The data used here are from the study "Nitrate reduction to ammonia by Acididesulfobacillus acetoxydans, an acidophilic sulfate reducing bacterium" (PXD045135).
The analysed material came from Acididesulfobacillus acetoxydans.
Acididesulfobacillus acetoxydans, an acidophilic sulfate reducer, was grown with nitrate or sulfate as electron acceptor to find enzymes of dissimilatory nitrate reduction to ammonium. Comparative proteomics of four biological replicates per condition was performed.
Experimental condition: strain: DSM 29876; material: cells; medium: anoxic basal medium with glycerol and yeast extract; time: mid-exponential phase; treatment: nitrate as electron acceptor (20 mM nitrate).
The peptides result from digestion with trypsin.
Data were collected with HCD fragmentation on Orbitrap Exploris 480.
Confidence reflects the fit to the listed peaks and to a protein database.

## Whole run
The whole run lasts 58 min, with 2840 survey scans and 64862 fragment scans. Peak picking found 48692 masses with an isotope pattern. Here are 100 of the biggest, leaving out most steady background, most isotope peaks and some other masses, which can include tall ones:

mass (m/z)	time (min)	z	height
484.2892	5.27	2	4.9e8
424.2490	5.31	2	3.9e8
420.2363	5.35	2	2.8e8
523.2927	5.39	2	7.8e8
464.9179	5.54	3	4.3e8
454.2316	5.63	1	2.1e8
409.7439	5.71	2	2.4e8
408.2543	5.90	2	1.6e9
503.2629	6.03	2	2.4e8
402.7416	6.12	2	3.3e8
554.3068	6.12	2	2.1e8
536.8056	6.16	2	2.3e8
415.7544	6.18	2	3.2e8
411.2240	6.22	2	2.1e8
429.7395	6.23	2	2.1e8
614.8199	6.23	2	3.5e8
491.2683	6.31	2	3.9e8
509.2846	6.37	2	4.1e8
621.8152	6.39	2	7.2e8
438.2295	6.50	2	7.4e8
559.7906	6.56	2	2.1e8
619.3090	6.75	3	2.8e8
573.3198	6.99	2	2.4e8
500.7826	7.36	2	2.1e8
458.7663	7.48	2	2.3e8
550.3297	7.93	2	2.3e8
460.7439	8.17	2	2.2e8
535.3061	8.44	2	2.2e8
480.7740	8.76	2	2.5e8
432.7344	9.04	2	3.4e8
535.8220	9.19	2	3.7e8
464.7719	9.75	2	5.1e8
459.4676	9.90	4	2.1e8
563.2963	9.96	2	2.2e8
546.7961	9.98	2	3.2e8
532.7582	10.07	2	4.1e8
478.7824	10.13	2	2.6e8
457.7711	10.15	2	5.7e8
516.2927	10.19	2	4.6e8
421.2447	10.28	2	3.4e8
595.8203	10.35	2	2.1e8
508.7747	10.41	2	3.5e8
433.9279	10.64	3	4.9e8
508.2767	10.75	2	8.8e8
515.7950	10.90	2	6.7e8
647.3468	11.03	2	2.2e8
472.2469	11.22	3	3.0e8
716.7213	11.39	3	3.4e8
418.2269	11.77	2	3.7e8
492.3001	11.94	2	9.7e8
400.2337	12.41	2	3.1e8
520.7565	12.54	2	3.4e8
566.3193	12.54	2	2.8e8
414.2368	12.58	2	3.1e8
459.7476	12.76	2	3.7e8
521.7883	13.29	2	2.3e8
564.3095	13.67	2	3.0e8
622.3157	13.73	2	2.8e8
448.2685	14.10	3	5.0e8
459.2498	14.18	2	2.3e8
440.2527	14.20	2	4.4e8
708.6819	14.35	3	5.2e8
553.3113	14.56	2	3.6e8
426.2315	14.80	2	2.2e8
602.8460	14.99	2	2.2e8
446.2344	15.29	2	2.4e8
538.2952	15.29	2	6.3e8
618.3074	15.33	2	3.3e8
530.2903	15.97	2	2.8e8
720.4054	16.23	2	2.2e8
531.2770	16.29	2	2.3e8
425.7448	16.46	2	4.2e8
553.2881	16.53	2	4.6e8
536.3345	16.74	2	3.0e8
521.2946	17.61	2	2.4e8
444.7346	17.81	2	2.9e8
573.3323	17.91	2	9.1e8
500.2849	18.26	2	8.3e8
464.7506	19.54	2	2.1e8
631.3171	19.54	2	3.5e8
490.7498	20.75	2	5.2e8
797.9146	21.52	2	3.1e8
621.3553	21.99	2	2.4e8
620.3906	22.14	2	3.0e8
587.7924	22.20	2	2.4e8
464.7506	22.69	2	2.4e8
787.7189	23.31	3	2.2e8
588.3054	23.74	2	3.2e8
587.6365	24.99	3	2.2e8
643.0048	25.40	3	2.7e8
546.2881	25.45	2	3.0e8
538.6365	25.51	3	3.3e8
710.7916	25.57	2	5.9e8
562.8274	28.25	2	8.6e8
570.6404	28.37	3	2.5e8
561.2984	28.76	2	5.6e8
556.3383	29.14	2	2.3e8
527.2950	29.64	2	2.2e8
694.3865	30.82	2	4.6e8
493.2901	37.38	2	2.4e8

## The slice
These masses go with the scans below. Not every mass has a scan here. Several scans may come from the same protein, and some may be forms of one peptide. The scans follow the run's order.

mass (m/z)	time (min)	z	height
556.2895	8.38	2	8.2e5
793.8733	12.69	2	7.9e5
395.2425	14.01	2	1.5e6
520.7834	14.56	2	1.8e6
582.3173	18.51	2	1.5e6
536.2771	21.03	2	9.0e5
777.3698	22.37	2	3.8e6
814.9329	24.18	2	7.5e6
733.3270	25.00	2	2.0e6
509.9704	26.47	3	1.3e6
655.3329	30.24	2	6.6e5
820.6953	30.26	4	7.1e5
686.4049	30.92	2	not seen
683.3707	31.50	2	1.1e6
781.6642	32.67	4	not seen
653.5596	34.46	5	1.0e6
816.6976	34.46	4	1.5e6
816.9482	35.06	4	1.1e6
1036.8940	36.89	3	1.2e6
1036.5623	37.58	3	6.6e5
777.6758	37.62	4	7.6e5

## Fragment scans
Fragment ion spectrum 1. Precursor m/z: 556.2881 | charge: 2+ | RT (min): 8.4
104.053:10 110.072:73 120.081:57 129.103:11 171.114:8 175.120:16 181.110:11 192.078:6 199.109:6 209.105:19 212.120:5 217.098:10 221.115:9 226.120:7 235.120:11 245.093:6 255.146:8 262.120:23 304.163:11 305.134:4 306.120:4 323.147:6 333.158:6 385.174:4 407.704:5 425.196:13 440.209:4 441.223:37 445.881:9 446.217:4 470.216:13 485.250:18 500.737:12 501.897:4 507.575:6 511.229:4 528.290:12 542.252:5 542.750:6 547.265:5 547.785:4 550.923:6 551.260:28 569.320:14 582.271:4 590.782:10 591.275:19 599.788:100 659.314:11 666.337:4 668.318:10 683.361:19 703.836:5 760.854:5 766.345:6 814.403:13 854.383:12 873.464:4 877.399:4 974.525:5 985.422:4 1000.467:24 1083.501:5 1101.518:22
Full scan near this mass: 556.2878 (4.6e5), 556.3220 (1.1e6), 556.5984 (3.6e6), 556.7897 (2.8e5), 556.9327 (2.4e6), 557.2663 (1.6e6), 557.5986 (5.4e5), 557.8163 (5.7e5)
Top hit: HTTIHEAFR
Estimated confidence: 95%
Source protein: Cell division protein FtsZ (ftsZ, A0A8S0WHS3)
Ion assignments:
175.120	y1
659.314	y5
873.464	y7
974.525	y8
110.072	imm. H
120.081	imm. F

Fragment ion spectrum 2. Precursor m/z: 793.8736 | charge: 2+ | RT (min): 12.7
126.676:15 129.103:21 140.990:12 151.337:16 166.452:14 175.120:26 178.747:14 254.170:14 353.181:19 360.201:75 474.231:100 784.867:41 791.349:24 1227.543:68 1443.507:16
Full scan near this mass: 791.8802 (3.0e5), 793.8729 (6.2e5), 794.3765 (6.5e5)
Top hit: [Gln->pyro-Glu]-QQLATDRGMQDANR
Estimated confidence: 90%
Source protein: Hydantoin utilization protein B (DEACI_1482, A0A8S0W7J1)
Ion assignments:
175.120	y1
360.201	y3
791.349	y7
474.231	y8²⁺
353.181	b3
1227.543	b11
784.867	p-H2O²⁺

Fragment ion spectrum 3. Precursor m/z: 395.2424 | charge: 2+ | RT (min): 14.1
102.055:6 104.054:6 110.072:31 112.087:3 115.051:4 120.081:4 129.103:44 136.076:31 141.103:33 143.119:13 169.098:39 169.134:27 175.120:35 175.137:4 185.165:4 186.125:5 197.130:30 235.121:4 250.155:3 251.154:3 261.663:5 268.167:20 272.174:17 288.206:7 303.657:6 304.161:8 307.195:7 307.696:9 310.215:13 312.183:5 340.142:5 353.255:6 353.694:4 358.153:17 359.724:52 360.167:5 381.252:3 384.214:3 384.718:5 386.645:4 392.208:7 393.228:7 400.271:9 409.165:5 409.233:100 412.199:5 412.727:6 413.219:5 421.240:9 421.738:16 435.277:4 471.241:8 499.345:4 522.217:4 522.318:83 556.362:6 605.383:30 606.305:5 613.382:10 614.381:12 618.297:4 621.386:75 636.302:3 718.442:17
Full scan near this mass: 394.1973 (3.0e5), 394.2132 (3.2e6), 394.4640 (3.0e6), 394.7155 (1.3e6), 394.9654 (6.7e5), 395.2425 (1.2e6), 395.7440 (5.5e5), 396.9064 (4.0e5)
Top hit: APVLPHR
Estimated confidence: 99%
Source protein: Hydantoin utilization protein B (DEACI_1482, A0A8S0W7J1)
Ion assignments:
175.120	y1
312.183	y2
409.233	y3
522.318	y4
261.663	y4²⁺
621.386	y5
718.442	y6
359.724	y6²⁺
169.098	b2
268.167	b3
381.252	b4
392.208	y3-NH3
250.155	b3-H2O
141.103	a2
353.255	a4
169.134	int. PV-CO
197.130	int. PV
235.121	int. PH
310.215	int. PVL
110.072	imm. H
112.087	imm. R-NH3

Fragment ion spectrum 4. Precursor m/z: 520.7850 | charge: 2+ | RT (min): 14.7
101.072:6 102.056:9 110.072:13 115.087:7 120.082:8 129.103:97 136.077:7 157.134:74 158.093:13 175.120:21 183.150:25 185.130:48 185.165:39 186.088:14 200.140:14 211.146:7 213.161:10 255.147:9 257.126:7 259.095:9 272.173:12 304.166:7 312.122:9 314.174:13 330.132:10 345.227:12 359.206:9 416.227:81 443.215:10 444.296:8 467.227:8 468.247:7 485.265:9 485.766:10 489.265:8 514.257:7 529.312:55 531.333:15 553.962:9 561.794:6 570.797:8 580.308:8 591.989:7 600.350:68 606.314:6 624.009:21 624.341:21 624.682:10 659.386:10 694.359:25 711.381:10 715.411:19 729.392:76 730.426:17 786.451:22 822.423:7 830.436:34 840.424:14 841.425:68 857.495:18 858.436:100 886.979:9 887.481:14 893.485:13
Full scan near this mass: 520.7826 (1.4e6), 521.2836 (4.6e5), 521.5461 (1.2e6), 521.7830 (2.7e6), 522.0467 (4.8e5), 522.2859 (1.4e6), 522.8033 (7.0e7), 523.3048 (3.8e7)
Top hit: AKFNLYER
Estimated confidence: 90%
Source protein: Endonuclease, Uma2 (Restriction endonuclease fold) (DEACI_0522, A0A8S0X3Q5)
Ion assignments:
175.120	y1
304.166	y2
467.227	y3
580.308	y4
694.359	y5
841.425	y6
485.265	y7²⁺
200.140	b2
158.093	y1-NH3
102.056	imm. E
120.082	imm. F
136.077	imm. Y
485.766	y7²⁺ M+1
Probable second peptide in the scan: ALEEALGSPR (2+, m/z 521.78): b2 185.130, y2 272.173, b3 314.174, y3 359.206, y4 416.227, b4 443.215, b5 514.257, y5 529.312, y6 600.350, y7 729.392, y8 858.436

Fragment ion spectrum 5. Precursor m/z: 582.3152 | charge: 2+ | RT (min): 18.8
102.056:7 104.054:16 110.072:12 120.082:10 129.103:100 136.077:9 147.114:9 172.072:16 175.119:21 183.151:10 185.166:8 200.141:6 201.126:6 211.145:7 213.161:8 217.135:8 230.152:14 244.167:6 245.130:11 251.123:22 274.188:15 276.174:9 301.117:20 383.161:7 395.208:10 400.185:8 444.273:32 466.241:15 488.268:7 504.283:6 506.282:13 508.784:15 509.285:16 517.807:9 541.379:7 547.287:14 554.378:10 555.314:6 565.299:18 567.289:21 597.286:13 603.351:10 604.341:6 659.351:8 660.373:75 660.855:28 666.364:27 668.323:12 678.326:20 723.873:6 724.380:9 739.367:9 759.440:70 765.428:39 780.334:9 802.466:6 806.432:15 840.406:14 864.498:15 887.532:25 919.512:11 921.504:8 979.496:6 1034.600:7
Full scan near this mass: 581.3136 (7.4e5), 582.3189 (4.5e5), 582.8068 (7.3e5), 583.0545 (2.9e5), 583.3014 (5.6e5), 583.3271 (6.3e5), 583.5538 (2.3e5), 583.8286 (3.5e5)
Top hit: FPLKMGDTVR
Estimated confidence: 90%
Source protein: Hydantoin utilization protein B (DEACI_1482, A0A8S0W7J1)
Ion assignments:
175.119	y1
274.188	y2
547.287	y5
678.326	y6
806.432	y7
919.512	y8
508.784	y9²⁺
245.130	b2
395.208	b7²⁺
217.135	a2
104.054	imm. M
120.082	imm. F
509.285	y9²⁺ M+1
Probable second peptide in the scan: TKVIVPDSAHGTNPATAAMAGYR (4+, m/z 582.80): b2 230.152, y4 466.241, y5 597.286, y6 668.323, y8 840.406

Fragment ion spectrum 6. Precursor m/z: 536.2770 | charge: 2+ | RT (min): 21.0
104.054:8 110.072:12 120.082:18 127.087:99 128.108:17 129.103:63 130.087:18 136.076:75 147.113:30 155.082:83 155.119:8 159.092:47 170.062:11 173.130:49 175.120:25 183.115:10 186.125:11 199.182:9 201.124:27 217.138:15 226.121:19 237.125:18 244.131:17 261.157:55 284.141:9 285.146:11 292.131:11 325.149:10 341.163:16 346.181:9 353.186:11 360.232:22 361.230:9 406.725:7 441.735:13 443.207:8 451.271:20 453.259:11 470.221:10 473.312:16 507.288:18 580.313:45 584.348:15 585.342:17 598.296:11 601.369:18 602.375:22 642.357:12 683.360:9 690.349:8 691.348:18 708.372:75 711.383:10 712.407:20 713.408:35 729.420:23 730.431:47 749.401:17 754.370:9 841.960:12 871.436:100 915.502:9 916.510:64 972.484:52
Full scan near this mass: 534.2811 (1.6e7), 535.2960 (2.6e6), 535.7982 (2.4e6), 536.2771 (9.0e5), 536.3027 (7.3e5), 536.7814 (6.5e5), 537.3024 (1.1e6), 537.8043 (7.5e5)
Top hit: VTYQEYLR
Estimated confidence: 90%
Source protein: Endonuclease, Uma2 (Restriction endonuclease fold) (DEACI_0522, A0A8S0X3Q5)
Ion assignments:
175.120	y1
451.271	y3
580.313	y4
708.372	y5
871.436	y6
972.484	y7
201.124	b2
691.348	y5-NH3
183.115	b2-H2O
346.181	b3-H2O
173.130	a2
136.076	imm. Y

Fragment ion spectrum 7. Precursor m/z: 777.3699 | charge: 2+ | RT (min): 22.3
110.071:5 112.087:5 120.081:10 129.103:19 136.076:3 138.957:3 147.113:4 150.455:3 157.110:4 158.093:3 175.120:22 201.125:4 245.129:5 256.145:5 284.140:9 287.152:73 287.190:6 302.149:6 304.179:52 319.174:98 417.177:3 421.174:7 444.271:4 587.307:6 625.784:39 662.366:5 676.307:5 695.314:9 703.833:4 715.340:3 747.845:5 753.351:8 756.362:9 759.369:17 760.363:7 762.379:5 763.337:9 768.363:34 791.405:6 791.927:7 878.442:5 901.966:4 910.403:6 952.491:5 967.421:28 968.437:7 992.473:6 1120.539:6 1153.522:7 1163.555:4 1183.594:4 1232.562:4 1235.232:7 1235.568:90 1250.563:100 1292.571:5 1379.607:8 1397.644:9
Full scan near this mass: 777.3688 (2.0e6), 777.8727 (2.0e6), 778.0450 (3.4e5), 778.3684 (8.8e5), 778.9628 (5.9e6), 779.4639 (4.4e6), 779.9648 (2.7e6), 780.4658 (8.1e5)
Top hit: FRPWGFSGGQDGSR
Estimated confidence: 99%
Source protein: Hydantoin utilization protein B (DEACI_1482, A0A8S0W7J1)
Ion assignments:
175.120	y1
319.174	y3
676.307	y7
763.337	y8
910.403	y9
967.421	y10
1153.522	y11
1250.563	y12
625.784	y12²⁺
703.833	y13²⁺
304.179	b2
587.307	b4
791.405	b6
878.442	b7
992.473	b9
1120.539	b10
1235.568	b11
1292.571	b12
1379.607	b13
157.110	y1-H2O
158.093	y1-NH3
245.129	y2-NH3
302.149	y3-NH3
417.177	y4-NH3
1232.562	y12-H2O
695.314	y13-NH3²⁺
287.152	b2-NH3
768.363	p-H2O²⁺
256.145	int. PW-CO
284.140	int. PW
112.087	imm. R-NH3
120.081	imm. F

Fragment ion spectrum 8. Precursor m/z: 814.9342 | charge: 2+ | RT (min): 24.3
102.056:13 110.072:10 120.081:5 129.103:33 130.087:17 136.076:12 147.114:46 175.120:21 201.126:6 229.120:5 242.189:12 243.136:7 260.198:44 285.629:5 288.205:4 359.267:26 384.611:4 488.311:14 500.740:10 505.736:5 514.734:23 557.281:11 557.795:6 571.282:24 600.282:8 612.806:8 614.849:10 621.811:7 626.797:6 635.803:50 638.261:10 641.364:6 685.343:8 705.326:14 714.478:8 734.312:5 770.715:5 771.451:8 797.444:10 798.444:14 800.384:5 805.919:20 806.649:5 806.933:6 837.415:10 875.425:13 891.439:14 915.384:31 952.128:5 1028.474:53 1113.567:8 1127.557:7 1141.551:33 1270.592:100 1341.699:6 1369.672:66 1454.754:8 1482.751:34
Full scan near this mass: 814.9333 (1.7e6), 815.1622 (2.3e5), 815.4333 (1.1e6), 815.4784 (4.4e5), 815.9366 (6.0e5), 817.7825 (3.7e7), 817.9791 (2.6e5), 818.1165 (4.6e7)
Top hit: AAEENREDLIEVLK
Estimated confidence: 99%
Source protein: Cell division protein FtsZ (ftsZ, A0A8S0WHS3)
Ion assignments:
147.114	y1
260.198	y2
359.267	y3
488.311	y4
714.478	y6
614.849	y10²⁺
915.384	b8
1028.474	b9
514.734	b9²⁺
1141.551	b10
571.282	b10²⁺
1270.592	b11
635.803	b11²⁺
1369.672	b12
685.343	b12²⁺
1482.751	b13
129.103	y1-H2O
130.087	y1-NH3
242.189	y2-H2O
505.736	b9-H2O²⁺
626.797	b11-H2O²⁺
1454.754	a13
805.919	p-H2O²⁺
201.126	int. DL-CO
229.120	int. DL
243.136	int. IE
102.056	imm. E

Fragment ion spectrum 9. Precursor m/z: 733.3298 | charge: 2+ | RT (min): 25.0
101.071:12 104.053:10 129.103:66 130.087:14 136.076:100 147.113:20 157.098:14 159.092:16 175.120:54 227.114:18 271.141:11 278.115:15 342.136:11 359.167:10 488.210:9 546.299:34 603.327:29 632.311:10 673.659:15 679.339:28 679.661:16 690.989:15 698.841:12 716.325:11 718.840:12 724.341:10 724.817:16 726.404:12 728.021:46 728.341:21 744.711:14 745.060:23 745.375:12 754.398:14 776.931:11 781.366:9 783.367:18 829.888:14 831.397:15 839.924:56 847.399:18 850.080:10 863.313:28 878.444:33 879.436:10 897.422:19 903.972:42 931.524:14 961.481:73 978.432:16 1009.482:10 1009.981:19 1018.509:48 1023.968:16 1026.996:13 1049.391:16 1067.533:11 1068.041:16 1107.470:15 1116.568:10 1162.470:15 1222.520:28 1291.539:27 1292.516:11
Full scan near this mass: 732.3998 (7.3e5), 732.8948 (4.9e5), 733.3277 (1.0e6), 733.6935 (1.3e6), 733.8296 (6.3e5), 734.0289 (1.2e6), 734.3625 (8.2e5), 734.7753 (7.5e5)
Top hit: SRDEMDEWLER
Estimated confidence: 99%
Source protein: ArgK protein (DEACI_1921, A0A8S0XWU0)
Ion assignments:
175.120	y1
603.327	y4
847.399	y6
978.432	y7
1107.470	y8
1222.520	y9
359.167	b3
488.210	b4
863.313	b7
1049.391	b8
1162.470	b9
1291.539	b10
227.114	b2-NH3
342.136	b3-NH3
724.817	p-NH3²⁺
104.053	imm. M
159.092	imm. W

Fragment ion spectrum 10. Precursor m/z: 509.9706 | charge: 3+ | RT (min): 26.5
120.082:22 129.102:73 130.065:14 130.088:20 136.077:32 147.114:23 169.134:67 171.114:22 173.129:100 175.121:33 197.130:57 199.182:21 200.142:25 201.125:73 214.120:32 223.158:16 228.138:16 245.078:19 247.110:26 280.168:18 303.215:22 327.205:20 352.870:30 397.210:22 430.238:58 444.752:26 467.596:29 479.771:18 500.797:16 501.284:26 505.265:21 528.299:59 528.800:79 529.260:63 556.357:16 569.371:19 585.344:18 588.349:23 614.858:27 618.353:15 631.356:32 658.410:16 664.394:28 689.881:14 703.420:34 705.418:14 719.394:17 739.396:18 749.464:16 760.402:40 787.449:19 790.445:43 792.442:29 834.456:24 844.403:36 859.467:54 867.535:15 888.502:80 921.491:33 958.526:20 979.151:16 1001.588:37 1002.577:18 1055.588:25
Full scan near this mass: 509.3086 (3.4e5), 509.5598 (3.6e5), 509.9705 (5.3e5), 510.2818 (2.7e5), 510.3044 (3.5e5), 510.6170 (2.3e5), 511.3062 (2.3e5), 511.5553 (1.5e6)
Top hit: SLVNLITENQIKR
Estimated confidence: 99%
Source protein: 4Fe-4S ferredoxin-type, iron-sulphur binding domain protein (DEACI_4125, A0A8S0WIF5)
Ion assignments:
175.121	y1
303.215	y2
658.410	y5
787.449	y6
888.502	y7
444.752	y7²⁺
1001.588	y8
614.858	y10²⁺
664.394	y11²⁺
201.125	b2
200.142	y3-NH3²⁺
397.210	b4-NH3
173.129	a2
327.205	int. LVN
Probable second peptide in the scan: IKDIVPTVLPVVEAQEKR (4+, m/z 509.31): b5 569.371, y5 631.356, y6 760.402, y7 859.467, y9 1055.588

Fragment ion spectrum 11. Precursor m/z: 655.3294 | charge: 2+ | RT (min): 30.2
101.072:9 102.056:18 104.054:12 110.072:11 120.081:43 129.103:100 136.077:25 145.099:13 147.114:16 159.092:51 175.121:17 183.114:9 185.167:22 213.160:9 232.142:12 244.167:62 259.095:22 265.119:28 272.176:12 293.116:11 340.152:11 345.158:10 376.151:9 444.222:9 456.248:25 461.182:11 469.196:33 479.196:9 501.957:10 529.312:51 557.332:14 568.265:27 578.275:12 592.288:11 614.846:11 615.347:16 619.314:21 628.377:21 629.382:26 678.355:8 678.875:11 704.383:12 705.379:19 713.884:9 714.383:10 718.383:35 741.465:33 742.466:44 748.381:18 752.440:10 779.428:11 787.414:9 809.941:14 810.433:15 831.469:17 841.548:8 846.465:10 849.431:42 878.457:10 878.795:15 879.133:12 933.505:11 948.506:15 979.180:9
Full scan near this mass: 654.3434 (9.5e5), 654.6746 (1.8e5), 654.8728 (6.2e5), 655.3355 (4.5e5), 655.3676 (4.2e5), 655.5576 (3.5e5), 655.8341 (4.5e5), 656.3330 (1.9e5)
Top hit: EYWIVYPDPK
Estimated confidence: 99%
Source protein: Endonuclease, Uma2 (Restriction endonuclease fold) (DEACI_0522, A0A8S0X3Q5)
Ion assignments:
147.114	y1
244.167	y2
456.248	y4
619.314	y5
718.383	y6
831.469	y7
293.116	b2
479.196	b3
129.103	y1-H2O
461.182	b3-H2O
102.056	a1
265.119	a2
376.151	int. YPD
136.077	imm. Y
159.092	imm. W

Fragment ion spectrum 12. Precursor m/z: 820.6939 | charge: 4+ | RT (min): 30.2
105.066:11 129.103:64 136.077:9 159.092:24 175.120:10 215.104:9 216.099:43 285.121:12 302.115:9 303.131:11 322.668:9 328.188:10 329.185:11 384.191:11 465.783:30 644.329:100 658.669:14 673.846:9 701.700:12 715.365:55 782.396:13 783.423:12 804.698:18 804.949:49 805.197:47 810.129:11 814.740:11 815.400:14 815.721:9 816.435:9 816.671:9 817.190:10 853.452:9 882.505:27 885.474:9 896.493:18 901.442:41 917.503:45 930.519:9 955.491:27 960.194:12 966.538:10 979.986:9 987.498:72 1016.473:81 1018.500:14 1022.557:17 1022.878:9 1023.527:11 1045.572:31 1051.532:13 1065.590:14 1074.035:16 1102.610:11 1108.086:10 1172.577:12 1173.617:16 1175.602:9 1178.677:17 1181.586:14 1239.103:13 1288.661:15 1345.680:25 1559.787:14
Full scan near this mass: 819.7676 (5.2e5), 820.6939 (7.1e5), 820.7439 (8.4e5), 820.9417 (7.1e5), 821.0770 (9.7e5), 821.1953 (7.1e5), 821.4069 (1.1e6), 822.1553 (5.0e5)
Top hit: SQSVKPPELVIKPVQNDM[Oxidation]EVDIPEFLRR
Estimated confidence: 90%
Source protein: Cell division protein FtsZ (ftsZ, A0A8S0WHS3)
Ion assignments:
175.120	y1
465.783	y7²⁺
1045.572	y8
987.498	y16²⁺
658.669	y16³⁺
1051.532	y17²⁺
1108.086	y18²⁺
917.503	y23³⁺
960.194	y24³⁺
216.099	b2
303.131	b3
853.452	b8
966.538	b9
1065.590	b10
1178.677	b11
930.519	b17²⁺
1175.602	b21²⁺
955.491	y16-CH4SO²⁺
285.121	b3-H2O
384.191	b4-H2O
804.698	p-CH4SO⁴⁺
816.435	p-NH3⁴⁺
804.949	p-CH4SO⁴⁺ M+1
805.197	p-CH4SO⁴⁺ M+2
Probable second peptide in the scan: VDLVAREVYGADGVDWAPEAEAK (3+, m/z 820.74): b2 215.104, b3 328.188, y6 644.329, y7 715.365, b8 882.505, y8 901.442, y9 1016.473, b12 1288.661, b13 1345.680, b15 1559.787

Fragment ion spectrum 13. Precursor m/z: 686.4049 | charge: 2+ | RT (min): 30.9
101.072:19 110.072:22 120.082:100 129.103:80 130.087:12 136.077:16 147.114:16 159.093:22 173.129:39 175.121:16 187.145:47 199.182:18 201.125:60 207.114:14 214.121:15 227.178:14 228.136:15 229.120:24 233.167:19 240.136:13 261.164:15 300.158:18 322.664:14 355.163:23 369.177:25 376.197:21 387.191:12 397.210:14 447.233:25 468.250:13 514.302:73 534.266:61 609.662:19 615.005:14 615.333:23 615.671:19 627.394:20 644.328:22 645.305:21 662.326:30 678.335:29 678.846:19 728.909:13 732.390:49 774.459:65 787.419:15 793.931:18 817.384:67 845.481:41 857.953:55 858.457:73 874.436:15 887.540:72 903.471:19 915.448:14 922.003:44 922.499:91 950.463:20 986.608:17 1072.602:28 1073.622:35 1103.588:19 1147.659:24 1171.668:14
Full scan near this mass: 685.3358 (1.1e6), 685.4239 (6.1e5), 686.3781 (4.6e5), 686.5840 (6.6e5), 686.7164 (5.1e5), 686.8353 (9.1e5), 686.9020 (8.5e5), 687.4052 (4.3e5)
Top hit: SLVNLITENQIK
Estimated confidence: 90%
Source protein: 4Fe-4S ferredoxin-type, iron-sulphur binding domain protein (DEACI_4125, A0A8S0WIF5)
Ion assignments:
147.114	y1
732.390	y6
845.481	y7
1072.602	y9
1171.668	y10
201.125	b2
129.103	y1-H2O
130.087	y1-NH3
397.210	b4-NH3
173.129	a2
101.072	imm. Q
Probable second peptide in the scan: FLEESRDILHDYDLTSFQSASNR (4+, m/z 686.58): y1 175.121, y3 376.197, y4 447.233, y5 534.266, y6 662.326

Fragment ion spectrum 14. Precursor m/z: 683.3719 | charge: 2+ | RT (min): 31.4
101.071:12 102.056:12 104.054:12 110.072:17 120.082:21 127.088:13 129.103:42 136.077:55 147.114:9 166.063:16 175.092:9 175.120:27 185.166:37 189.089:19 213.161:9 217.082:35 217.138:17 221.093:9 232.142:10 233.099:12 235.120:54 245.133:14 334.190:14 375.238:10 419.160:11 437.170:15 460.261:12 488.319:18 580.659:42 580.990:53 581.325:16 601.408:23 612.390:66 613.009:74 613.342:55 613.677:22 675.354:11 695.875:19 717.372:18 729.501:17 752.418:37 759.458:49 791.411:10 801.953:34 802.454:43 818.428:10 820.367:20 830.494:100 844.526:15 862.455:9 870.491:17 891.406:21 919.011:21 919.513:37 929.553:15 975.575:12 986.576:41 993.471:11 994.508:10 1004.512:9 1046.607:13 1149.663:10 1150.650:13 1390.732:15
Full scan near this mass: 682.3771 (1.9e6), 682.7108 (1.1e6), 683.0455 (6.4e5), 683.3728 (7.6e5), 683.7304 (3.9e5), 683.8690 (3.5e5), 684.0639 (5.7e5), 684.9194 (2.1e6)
Top hit: SEYGVAFPALVGR
Estimated confidence: 90%
Source protein: Imidazole glycerol phosphate synthase subunit HisH (hisH, A0A8S0XZ70)
Ion assignments:
175.120	y1
232.142	y2
612.390	y6
759.458	y7
830.494	y8
929.553	y9
986.576	y10
1149.663	y11
217.082	b2
437.170	b4
419.160	b4-H2O
189.089	a2
102.056	imm. E
120.082	imm. F
136.077	imm. Y
Probable second peptide in the scan: VLPHVLSEQAMDKLLTVR (3+, m/z 683.73): b2 213.161, y3 375.238, y4 488.319, y5 601.408, y6 729.501, y7 844.526, y8 975.575, y9 1046.607

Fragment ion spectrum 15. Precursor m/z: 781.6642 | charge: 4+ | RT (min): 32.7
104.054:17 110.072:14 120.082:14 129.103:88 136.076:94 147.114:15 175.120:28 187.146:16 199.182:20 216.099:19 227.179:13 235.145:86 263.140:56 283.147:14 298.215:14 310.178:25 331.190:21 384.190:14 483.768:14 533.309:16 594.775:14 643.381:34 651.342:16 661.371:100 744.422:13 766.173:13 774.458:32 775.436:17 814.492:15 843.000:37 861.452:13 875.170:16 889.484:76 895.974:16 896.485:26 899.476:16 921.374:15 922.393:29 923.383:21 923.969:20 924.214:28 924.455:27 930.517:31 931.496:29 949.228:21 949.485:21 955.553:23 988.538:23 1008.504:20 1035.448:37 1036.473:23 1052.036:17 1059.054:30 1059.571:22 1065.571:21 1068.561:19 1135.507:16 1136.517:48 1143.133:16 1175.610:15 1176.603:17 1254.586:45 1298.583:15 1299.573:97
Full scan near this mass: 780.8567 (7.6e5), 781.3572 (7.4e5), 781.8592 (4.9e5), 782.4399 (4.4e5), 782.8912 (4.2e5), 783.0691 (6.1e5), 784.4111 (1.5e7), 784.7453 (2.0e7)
Relative to scan 12, the neutral mass is about 156.12 Da lighter. The peaks in common include that scan's b2, b17²⁺, b21²⁺ and y1.
Top hit: SQSVKPPELVIKPVQNDM[Oxidation]EVDIPEFLR
Estimated confidence: 90%
Source protein: Cell division protein FtsZ (ftsZ, A0A8S0WHS3)
Ion assignments:
175.120	y1
661.371	y5
331.190	y5²⁺
774.458	y6
889.484	y7
216.099	b2
483.768	b9²⁺
533.309	b10²⁺
930.517	b17²⁺
1068.561	b19²⁺
1175.610	b21²⁺
384.190	b4-H2O
104.054	imm. M
120.082	imm. F

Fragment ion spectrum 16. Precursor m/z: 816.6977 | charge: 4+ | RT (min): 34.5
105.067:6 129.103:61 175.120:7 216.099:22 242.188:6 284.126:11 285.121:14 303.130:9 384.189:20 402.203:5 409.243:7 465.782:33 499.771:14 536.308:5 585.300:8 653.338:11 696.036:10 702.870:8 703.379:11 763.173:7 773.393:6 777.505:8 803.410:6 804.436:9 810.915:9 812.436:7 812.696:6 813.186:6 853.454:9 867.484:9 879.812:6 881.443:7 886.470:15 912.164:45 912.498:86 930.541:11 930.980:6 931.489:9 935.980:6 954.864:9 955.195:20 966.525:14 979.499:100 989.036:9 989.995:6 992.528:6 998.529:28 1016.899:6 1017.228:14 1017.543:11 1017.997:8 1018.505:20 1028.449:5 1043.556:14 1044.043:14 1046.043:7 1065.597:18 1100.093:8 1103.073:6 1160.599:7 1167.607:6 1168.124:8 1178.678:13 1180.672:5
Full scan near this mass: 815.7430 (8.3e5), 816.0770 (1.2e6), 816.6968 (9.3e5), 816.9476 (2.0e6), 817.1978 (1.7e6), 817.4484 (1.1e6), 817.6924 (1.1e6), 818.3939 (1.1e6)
Against scan 12, the neutral mass is about 15.98 Da lighter. Shared peaks include scan 12's b2, b3, b8, b9, b10, b11, y1 and y7²⁺. Shifted by that mass, divided by the ion's charge: scan 12's b21²⁺ to 1167.607, y16²⁺ to 979.499, y16³⁺ to 653.338, y17²⁺ to 1043.556, y18²⁺ to 1100.093.
Top hit: SQSVKPPELVIKPVQNDMEVDIPEFLRR
Estimated confidence: 99%
Source protein: Cell division protein FtsZ (ftsZ, A0A8S0WHS3)
Ion assignments:
175.120	y1
409.243	y6²⁺
930.541	y7
465.782	y7²⁺
702.870	y11²⁺
881.443	y14²⁺
930.980	y15²⁺
979.499	y16²⁺
653.338	y16³⁺
1043.556	y17²⁺
696.036	y17³⁺
1100.093	y18²⁺
804.436	y20³⁺
879.812	y22³⁺
912.164	y23³⁺
954.864	y24³⁺
1016.899	y26³⁺
216.099	b2
303.130	b3
402.203	b4
853.454	b8
966.525	b9
1065.597	b10
1178.678	b11
1167.607	b21²⁺
703.379	y5-NH3
285.121	b3-H2O
384.189	b4-H2O
812.436	p-NH3⁴⁺
242.188	int. IK
536.308	int. PPELV
912.498	y23³⁺ M+1
931.489	y15²⁺ M+1
955.195	y24³⁺ M+1
1017.228	y26³⁺ M+1

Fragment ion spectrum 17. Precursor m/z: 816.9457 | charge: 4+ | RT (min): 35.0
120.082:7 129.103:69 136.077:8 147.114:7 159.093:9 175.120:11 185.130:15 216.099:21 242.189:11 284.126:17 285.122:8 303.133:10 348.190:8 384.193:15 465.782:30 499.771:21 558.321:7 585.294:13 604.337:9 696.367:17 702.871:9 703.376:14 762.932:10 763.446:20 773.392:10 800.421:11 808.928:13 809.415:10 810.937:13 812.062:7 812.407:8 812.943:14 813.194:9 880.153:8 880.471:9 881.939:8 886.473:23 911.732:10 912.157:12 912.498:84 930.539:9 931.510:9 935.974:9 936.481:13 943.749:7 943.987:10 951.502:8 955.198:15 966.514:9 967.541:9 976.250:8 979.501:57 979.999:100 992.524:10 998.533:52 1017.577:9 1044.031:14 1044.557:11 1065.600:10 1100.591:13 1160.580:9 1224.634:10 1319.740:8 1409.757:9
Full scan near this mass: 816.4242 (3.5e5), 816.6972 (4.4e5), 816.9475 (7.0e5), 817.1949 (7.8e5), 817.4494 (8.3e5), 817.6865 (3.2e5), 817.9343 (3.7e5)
Top hit: SQSVKPPELVIKPVQN[Deamidated]DMEVDIPEFLRR
Estimated confidence: 45%
Other contenders: SQSVKPPELVIKPVQ[Deamidated]NDMEVDIPEFLRR (confidence 35%); SQSVKPPELVIKPVQNDMEVDIPEFLRR via the M+1 peak (confidence 5%)
Source protein: Cell division protein FtsZ (ftsZ, A0A8S0WHS3)
Ion assignments, taking the likeliest candidate:
175.120	y1
930.539	y7
465.782	y7²⁺
702.871	y11²⁺
881.939	y14²⁺
979.999	y16²⁺
1044.031	y17²⁺
696.367	y17³⁺
1100.591	y18²⁺
880.153	y22³⁺
912.498	y23³⁺
955.198	y24³⁺
216.099	b2
303.133	b3
966.514	b9
1065.600	b10
1224.634	b22²⁺
703.376	y5-NH3
285.122	b3-H2O
384.193	b4-H2O
120.082	imm. F

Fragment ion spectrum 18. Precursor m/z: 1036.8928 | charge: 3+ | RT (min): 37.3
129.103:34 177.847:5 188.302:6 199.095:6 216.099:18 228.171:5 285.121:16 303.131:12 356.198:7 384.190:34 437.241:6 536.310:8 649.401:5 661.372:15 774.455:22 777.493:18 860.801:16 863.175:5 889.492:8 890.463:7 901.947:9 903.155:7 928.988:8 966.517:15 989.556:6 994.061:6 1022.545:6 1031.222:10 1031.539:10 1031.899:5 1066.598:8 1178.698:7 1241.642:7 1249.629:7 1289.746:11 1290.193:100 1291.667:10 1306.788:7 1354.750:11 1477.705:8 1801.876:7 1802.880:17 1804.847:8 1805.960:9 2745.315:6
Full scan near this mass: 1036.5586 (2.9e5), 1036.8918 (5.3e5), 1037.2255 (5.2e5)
Top hit: SQSVKPPELVIKPVQ[Deamidated]NDMEVDIPEFLR
Estimated confidence: 45%
Other contenders: SQSVKPPELVIKPVQN[Deamidated]DMEVDIPEFLR (confidence 10%)
Source protein: Cell division protein FtsZ (ftsZ, A0A8S0WHS3), if the peptide is right
Ion assignments, taking the likeliest candidate:
661.372	y5
774.455	y6
889.492	y7
1477.705	y12
1802.880	y15
901.947	y15²⁺
1022.545	y17²⁺
1241.642	y21²⁺
1290.193	y22²⁺
216.099	b2
303.131	b3
966.517	b9
1178.698	b11
1306.788	b12
285.121	b3-H2O
384.190	b4-H2O
1289.746	b12-NH3
1031.222	p-NH3³⁺
228.171	int. VK
437.241	int. PPEL
536.310	int. PPELV
649.401	int. PPELVI

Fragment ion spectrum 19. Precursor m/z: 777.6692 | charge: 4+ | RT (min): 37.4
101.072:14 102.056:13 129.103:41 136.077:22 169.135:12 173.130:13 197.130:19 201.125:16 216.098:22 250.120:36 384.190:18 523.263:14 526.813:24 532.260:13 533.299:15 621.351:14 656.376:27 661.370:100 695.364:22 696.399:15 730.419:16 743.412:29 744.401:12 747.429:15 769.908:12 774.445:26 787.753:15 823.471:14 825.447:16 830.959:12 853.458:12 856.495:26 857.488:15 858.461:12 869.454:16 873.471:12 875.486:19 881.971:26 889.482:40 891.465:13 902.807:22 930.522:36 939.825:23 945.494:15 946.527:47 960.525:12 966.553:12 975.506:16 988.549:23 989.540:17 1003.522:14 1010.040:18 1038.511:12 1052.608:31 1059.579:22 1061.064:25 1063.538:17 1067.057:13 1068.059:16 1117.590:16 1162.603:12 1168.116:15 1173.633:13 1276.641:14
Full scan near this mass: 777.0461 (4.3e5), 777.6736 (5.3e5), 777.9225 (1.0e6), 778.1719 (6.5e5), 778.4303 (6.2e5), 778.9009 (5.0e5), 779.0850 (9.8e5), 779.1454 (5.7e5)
Compared with scan 15, the neutral mass is about 15.98 Da lighter. Recurring here: that scan's b2, b10²⁺, b17²⁺, y5, y6 and y7.
Top hit: SQSVKPPELVIKPVQNDMEVDIPEFLR
Estimated confidence: 90%
Source protein: Cell division protein FtsZ (ftsZ, A0A8S0WHS3)
Ion assignments:
661.370	y5
774.445	y6
889.482	y7
988.549	y8
1117.590	y9
902.807	y23³⁺
216.098	b2
853.458	b8
533.299	b10²⁺
930.522	b17²⁺
384.190	b4-H2O
825.447	a8
101.072	imm. Q
102.056	imm. E
Probable second peptide in the scan: LIKFEYDELEPVLSPAEALR (3+, m/z 778.09): y6 656.376, y8 856.495, b8 1038.511, y10 1052.608

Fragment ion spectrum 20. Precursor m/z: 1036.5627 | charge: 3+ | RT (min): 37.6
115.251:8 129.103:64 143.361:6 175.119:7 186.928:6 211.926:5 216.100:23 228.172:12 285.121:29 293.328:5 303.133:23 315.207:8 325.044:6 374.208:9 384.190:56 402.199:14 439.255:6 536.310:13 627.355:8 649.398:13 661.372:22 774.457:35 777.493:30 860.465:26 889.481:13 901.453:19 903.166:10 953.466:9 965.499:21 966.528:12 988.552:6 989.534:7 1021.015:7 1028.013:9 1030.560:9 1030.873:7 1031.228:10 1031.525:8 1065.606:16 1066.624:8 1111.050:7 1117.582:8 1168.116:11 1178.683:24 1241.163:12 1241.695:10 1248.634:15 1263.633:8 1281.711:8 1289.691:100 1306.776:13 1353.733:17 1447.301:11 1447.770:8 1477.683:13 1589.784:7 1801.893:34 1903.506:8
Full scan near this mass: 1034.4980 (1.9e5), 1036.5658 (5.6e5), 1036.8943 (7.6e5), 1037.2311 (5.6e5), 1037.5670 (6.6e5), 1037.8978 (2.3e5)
The same neutral mass as scan 19, at another charge and at about the same time. The peaks in common include scan 19's b2, y5, y6, y7, y8 and y9.
Top hit: SQSVKPPELVIKPVQNDMEVDIPEFLR
Estimated confidence: 99%
Source protein: Cell division protein FtsZ (ftsZ, A0A8S0WHS3)
Ion assignments:
175.119	y1
661.372	y5
774.457	y6
889.481	y7
988.552	y8
1117.582	y9
1248.634	y10
1477.683	y12
1801.893	y15
901.453	y15²⁺
965.499	y16²⁺
1241.163	y21²⁺
1289.691	y22²⁺
1353.733	y23²⁺
216.100	b2
303.133	b3
402.199	b4
627.355	b6
966.528	b9
1065.606	b10
1178.683	b11
1306.776	b12
285.121	b3-H2O
384.190	b4-H2O
374.208	a4
1030.560	p-H2O³⁺
1030.873	p-NH3³⁺
228.172	int. VK
315.207	int. SVK
439.255	int. PELV
536.310	int. PPELV
649.398	int. PPELVI

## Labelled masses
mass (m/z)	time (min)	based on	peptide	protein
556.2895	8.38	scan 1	HTTIHEAFR	ftsZ
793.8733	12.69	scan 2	[Gln->pyro-Glu]-QQLATDRGMQDANR	Hydantoin utilization protein B (A0A8S0W7J1)
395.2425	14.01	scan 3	APVLPHR	Hydantoin utilization protein B (A0A8S0W7J1)
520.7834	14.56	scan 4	AKFNLYER	Endonuclease, Uma2 (Restriction endonuclease fold) (A0A8S0X3Q5)
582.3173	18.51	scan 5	FPLKMGDTVR	Hydantoin utilization protein B (A0A8S0W7J1)
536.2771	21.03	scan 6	VTYQEYLR	Endonuclease, Uma2 (Restriction endonuclease fold) (A0A8S0X3Q5)
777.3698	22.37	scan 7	FRPWGFSGGQDGSR	Hydantoin utilization protein B (A0A8S0W7J1)
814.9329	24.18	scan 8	AAEENREDLIEVLK	ftsZ
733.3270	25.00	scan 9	SRDEMDEWLER	ArgK protein (A0A8S0XWU0)
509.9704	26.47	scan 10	SLVNLITENQIKR	4Fe-4S ferredoxin-type, iron-sulphur binding domain protein (A0A8S0WIF5)
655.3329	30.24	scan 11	EYWIVYPDPK	Endonuclease, Uma2 (Restriction endonuclease fold) (A0A8S0X3Q5)
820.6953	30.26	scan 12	SQSVKPPELVIKPVQNDM[Oxidation]EVDIPEFLRR	ftsZ
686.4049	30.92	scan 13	SLVNLITENQIK	4Fe-4S ferredoxin-type, iron-sulphur binding domain protein (A0A8S0WIF5)
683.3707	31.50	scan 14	SEYGVAFPALVGR	hisH
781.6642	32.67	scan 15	SQSVKPPELVIKPVQNDM[Oxidation]EVDIPEFLR	ftsZ
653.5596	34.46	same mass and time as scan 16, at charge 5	SQSVKPPELVIKPVQNDMEVDIPEFLRR	ftsZ
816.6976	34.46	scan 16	SQSVKPPELVIKPVQNDMEVDIPEFLRR	ftsZ
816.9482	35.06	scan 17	SQSVKPPELVIKPVQN[Deamidated]DMEVDIPEFLRR (modification uncertain)	ftsZ
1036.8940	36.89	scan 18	SQSVKPPELVIKPVQ[Deamidated]NDMEVDIPEFLR (only a guess)	ftsZ, if the peptide is right
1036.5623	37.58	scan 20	SQSVKPPELVIKPVQNDMEVDIPEFLR	ftsZ
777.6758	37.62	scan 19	SQSVKPPELVIKPVQNDMEVDIPEFLR	ftsZ

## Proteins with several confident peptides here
- Scans 1, 8, 12, 15, 16, 17, 19 and 20: 4 peptides of Cell division protein FtsZ (ftsZ, A0A8S0WHS3). These scans cover residues 81-94, 176-184 and 320-347 of its 349 residues. Scan 18 may belong here too.
- Scans 2, 3, 5 and 7: 4 peptides of Hydantoin utilization protein B (DEACI_1482, A0A8S0W7J1). These scans cover residues 357-363, 477-490, 512-521 and 578-591 of its 591 residues.
- Scans 4, 6 and 11: 3 peptides of Endonuclease, Uma2 (Restriction endonuclease fold) (DEACI_0522, A0A8S0X3Q5). These scans cover residues 12-19, 129-136 and 141-150 of its 195 residues.
- Scans 10 and 13: 2 peptides of 4Fe-4S ferredoxin-type, iron-sulphur binding domain protein (DEACI_4125, A0A8S0WIF5). These scans cover residues 84-96 of its 285 residues.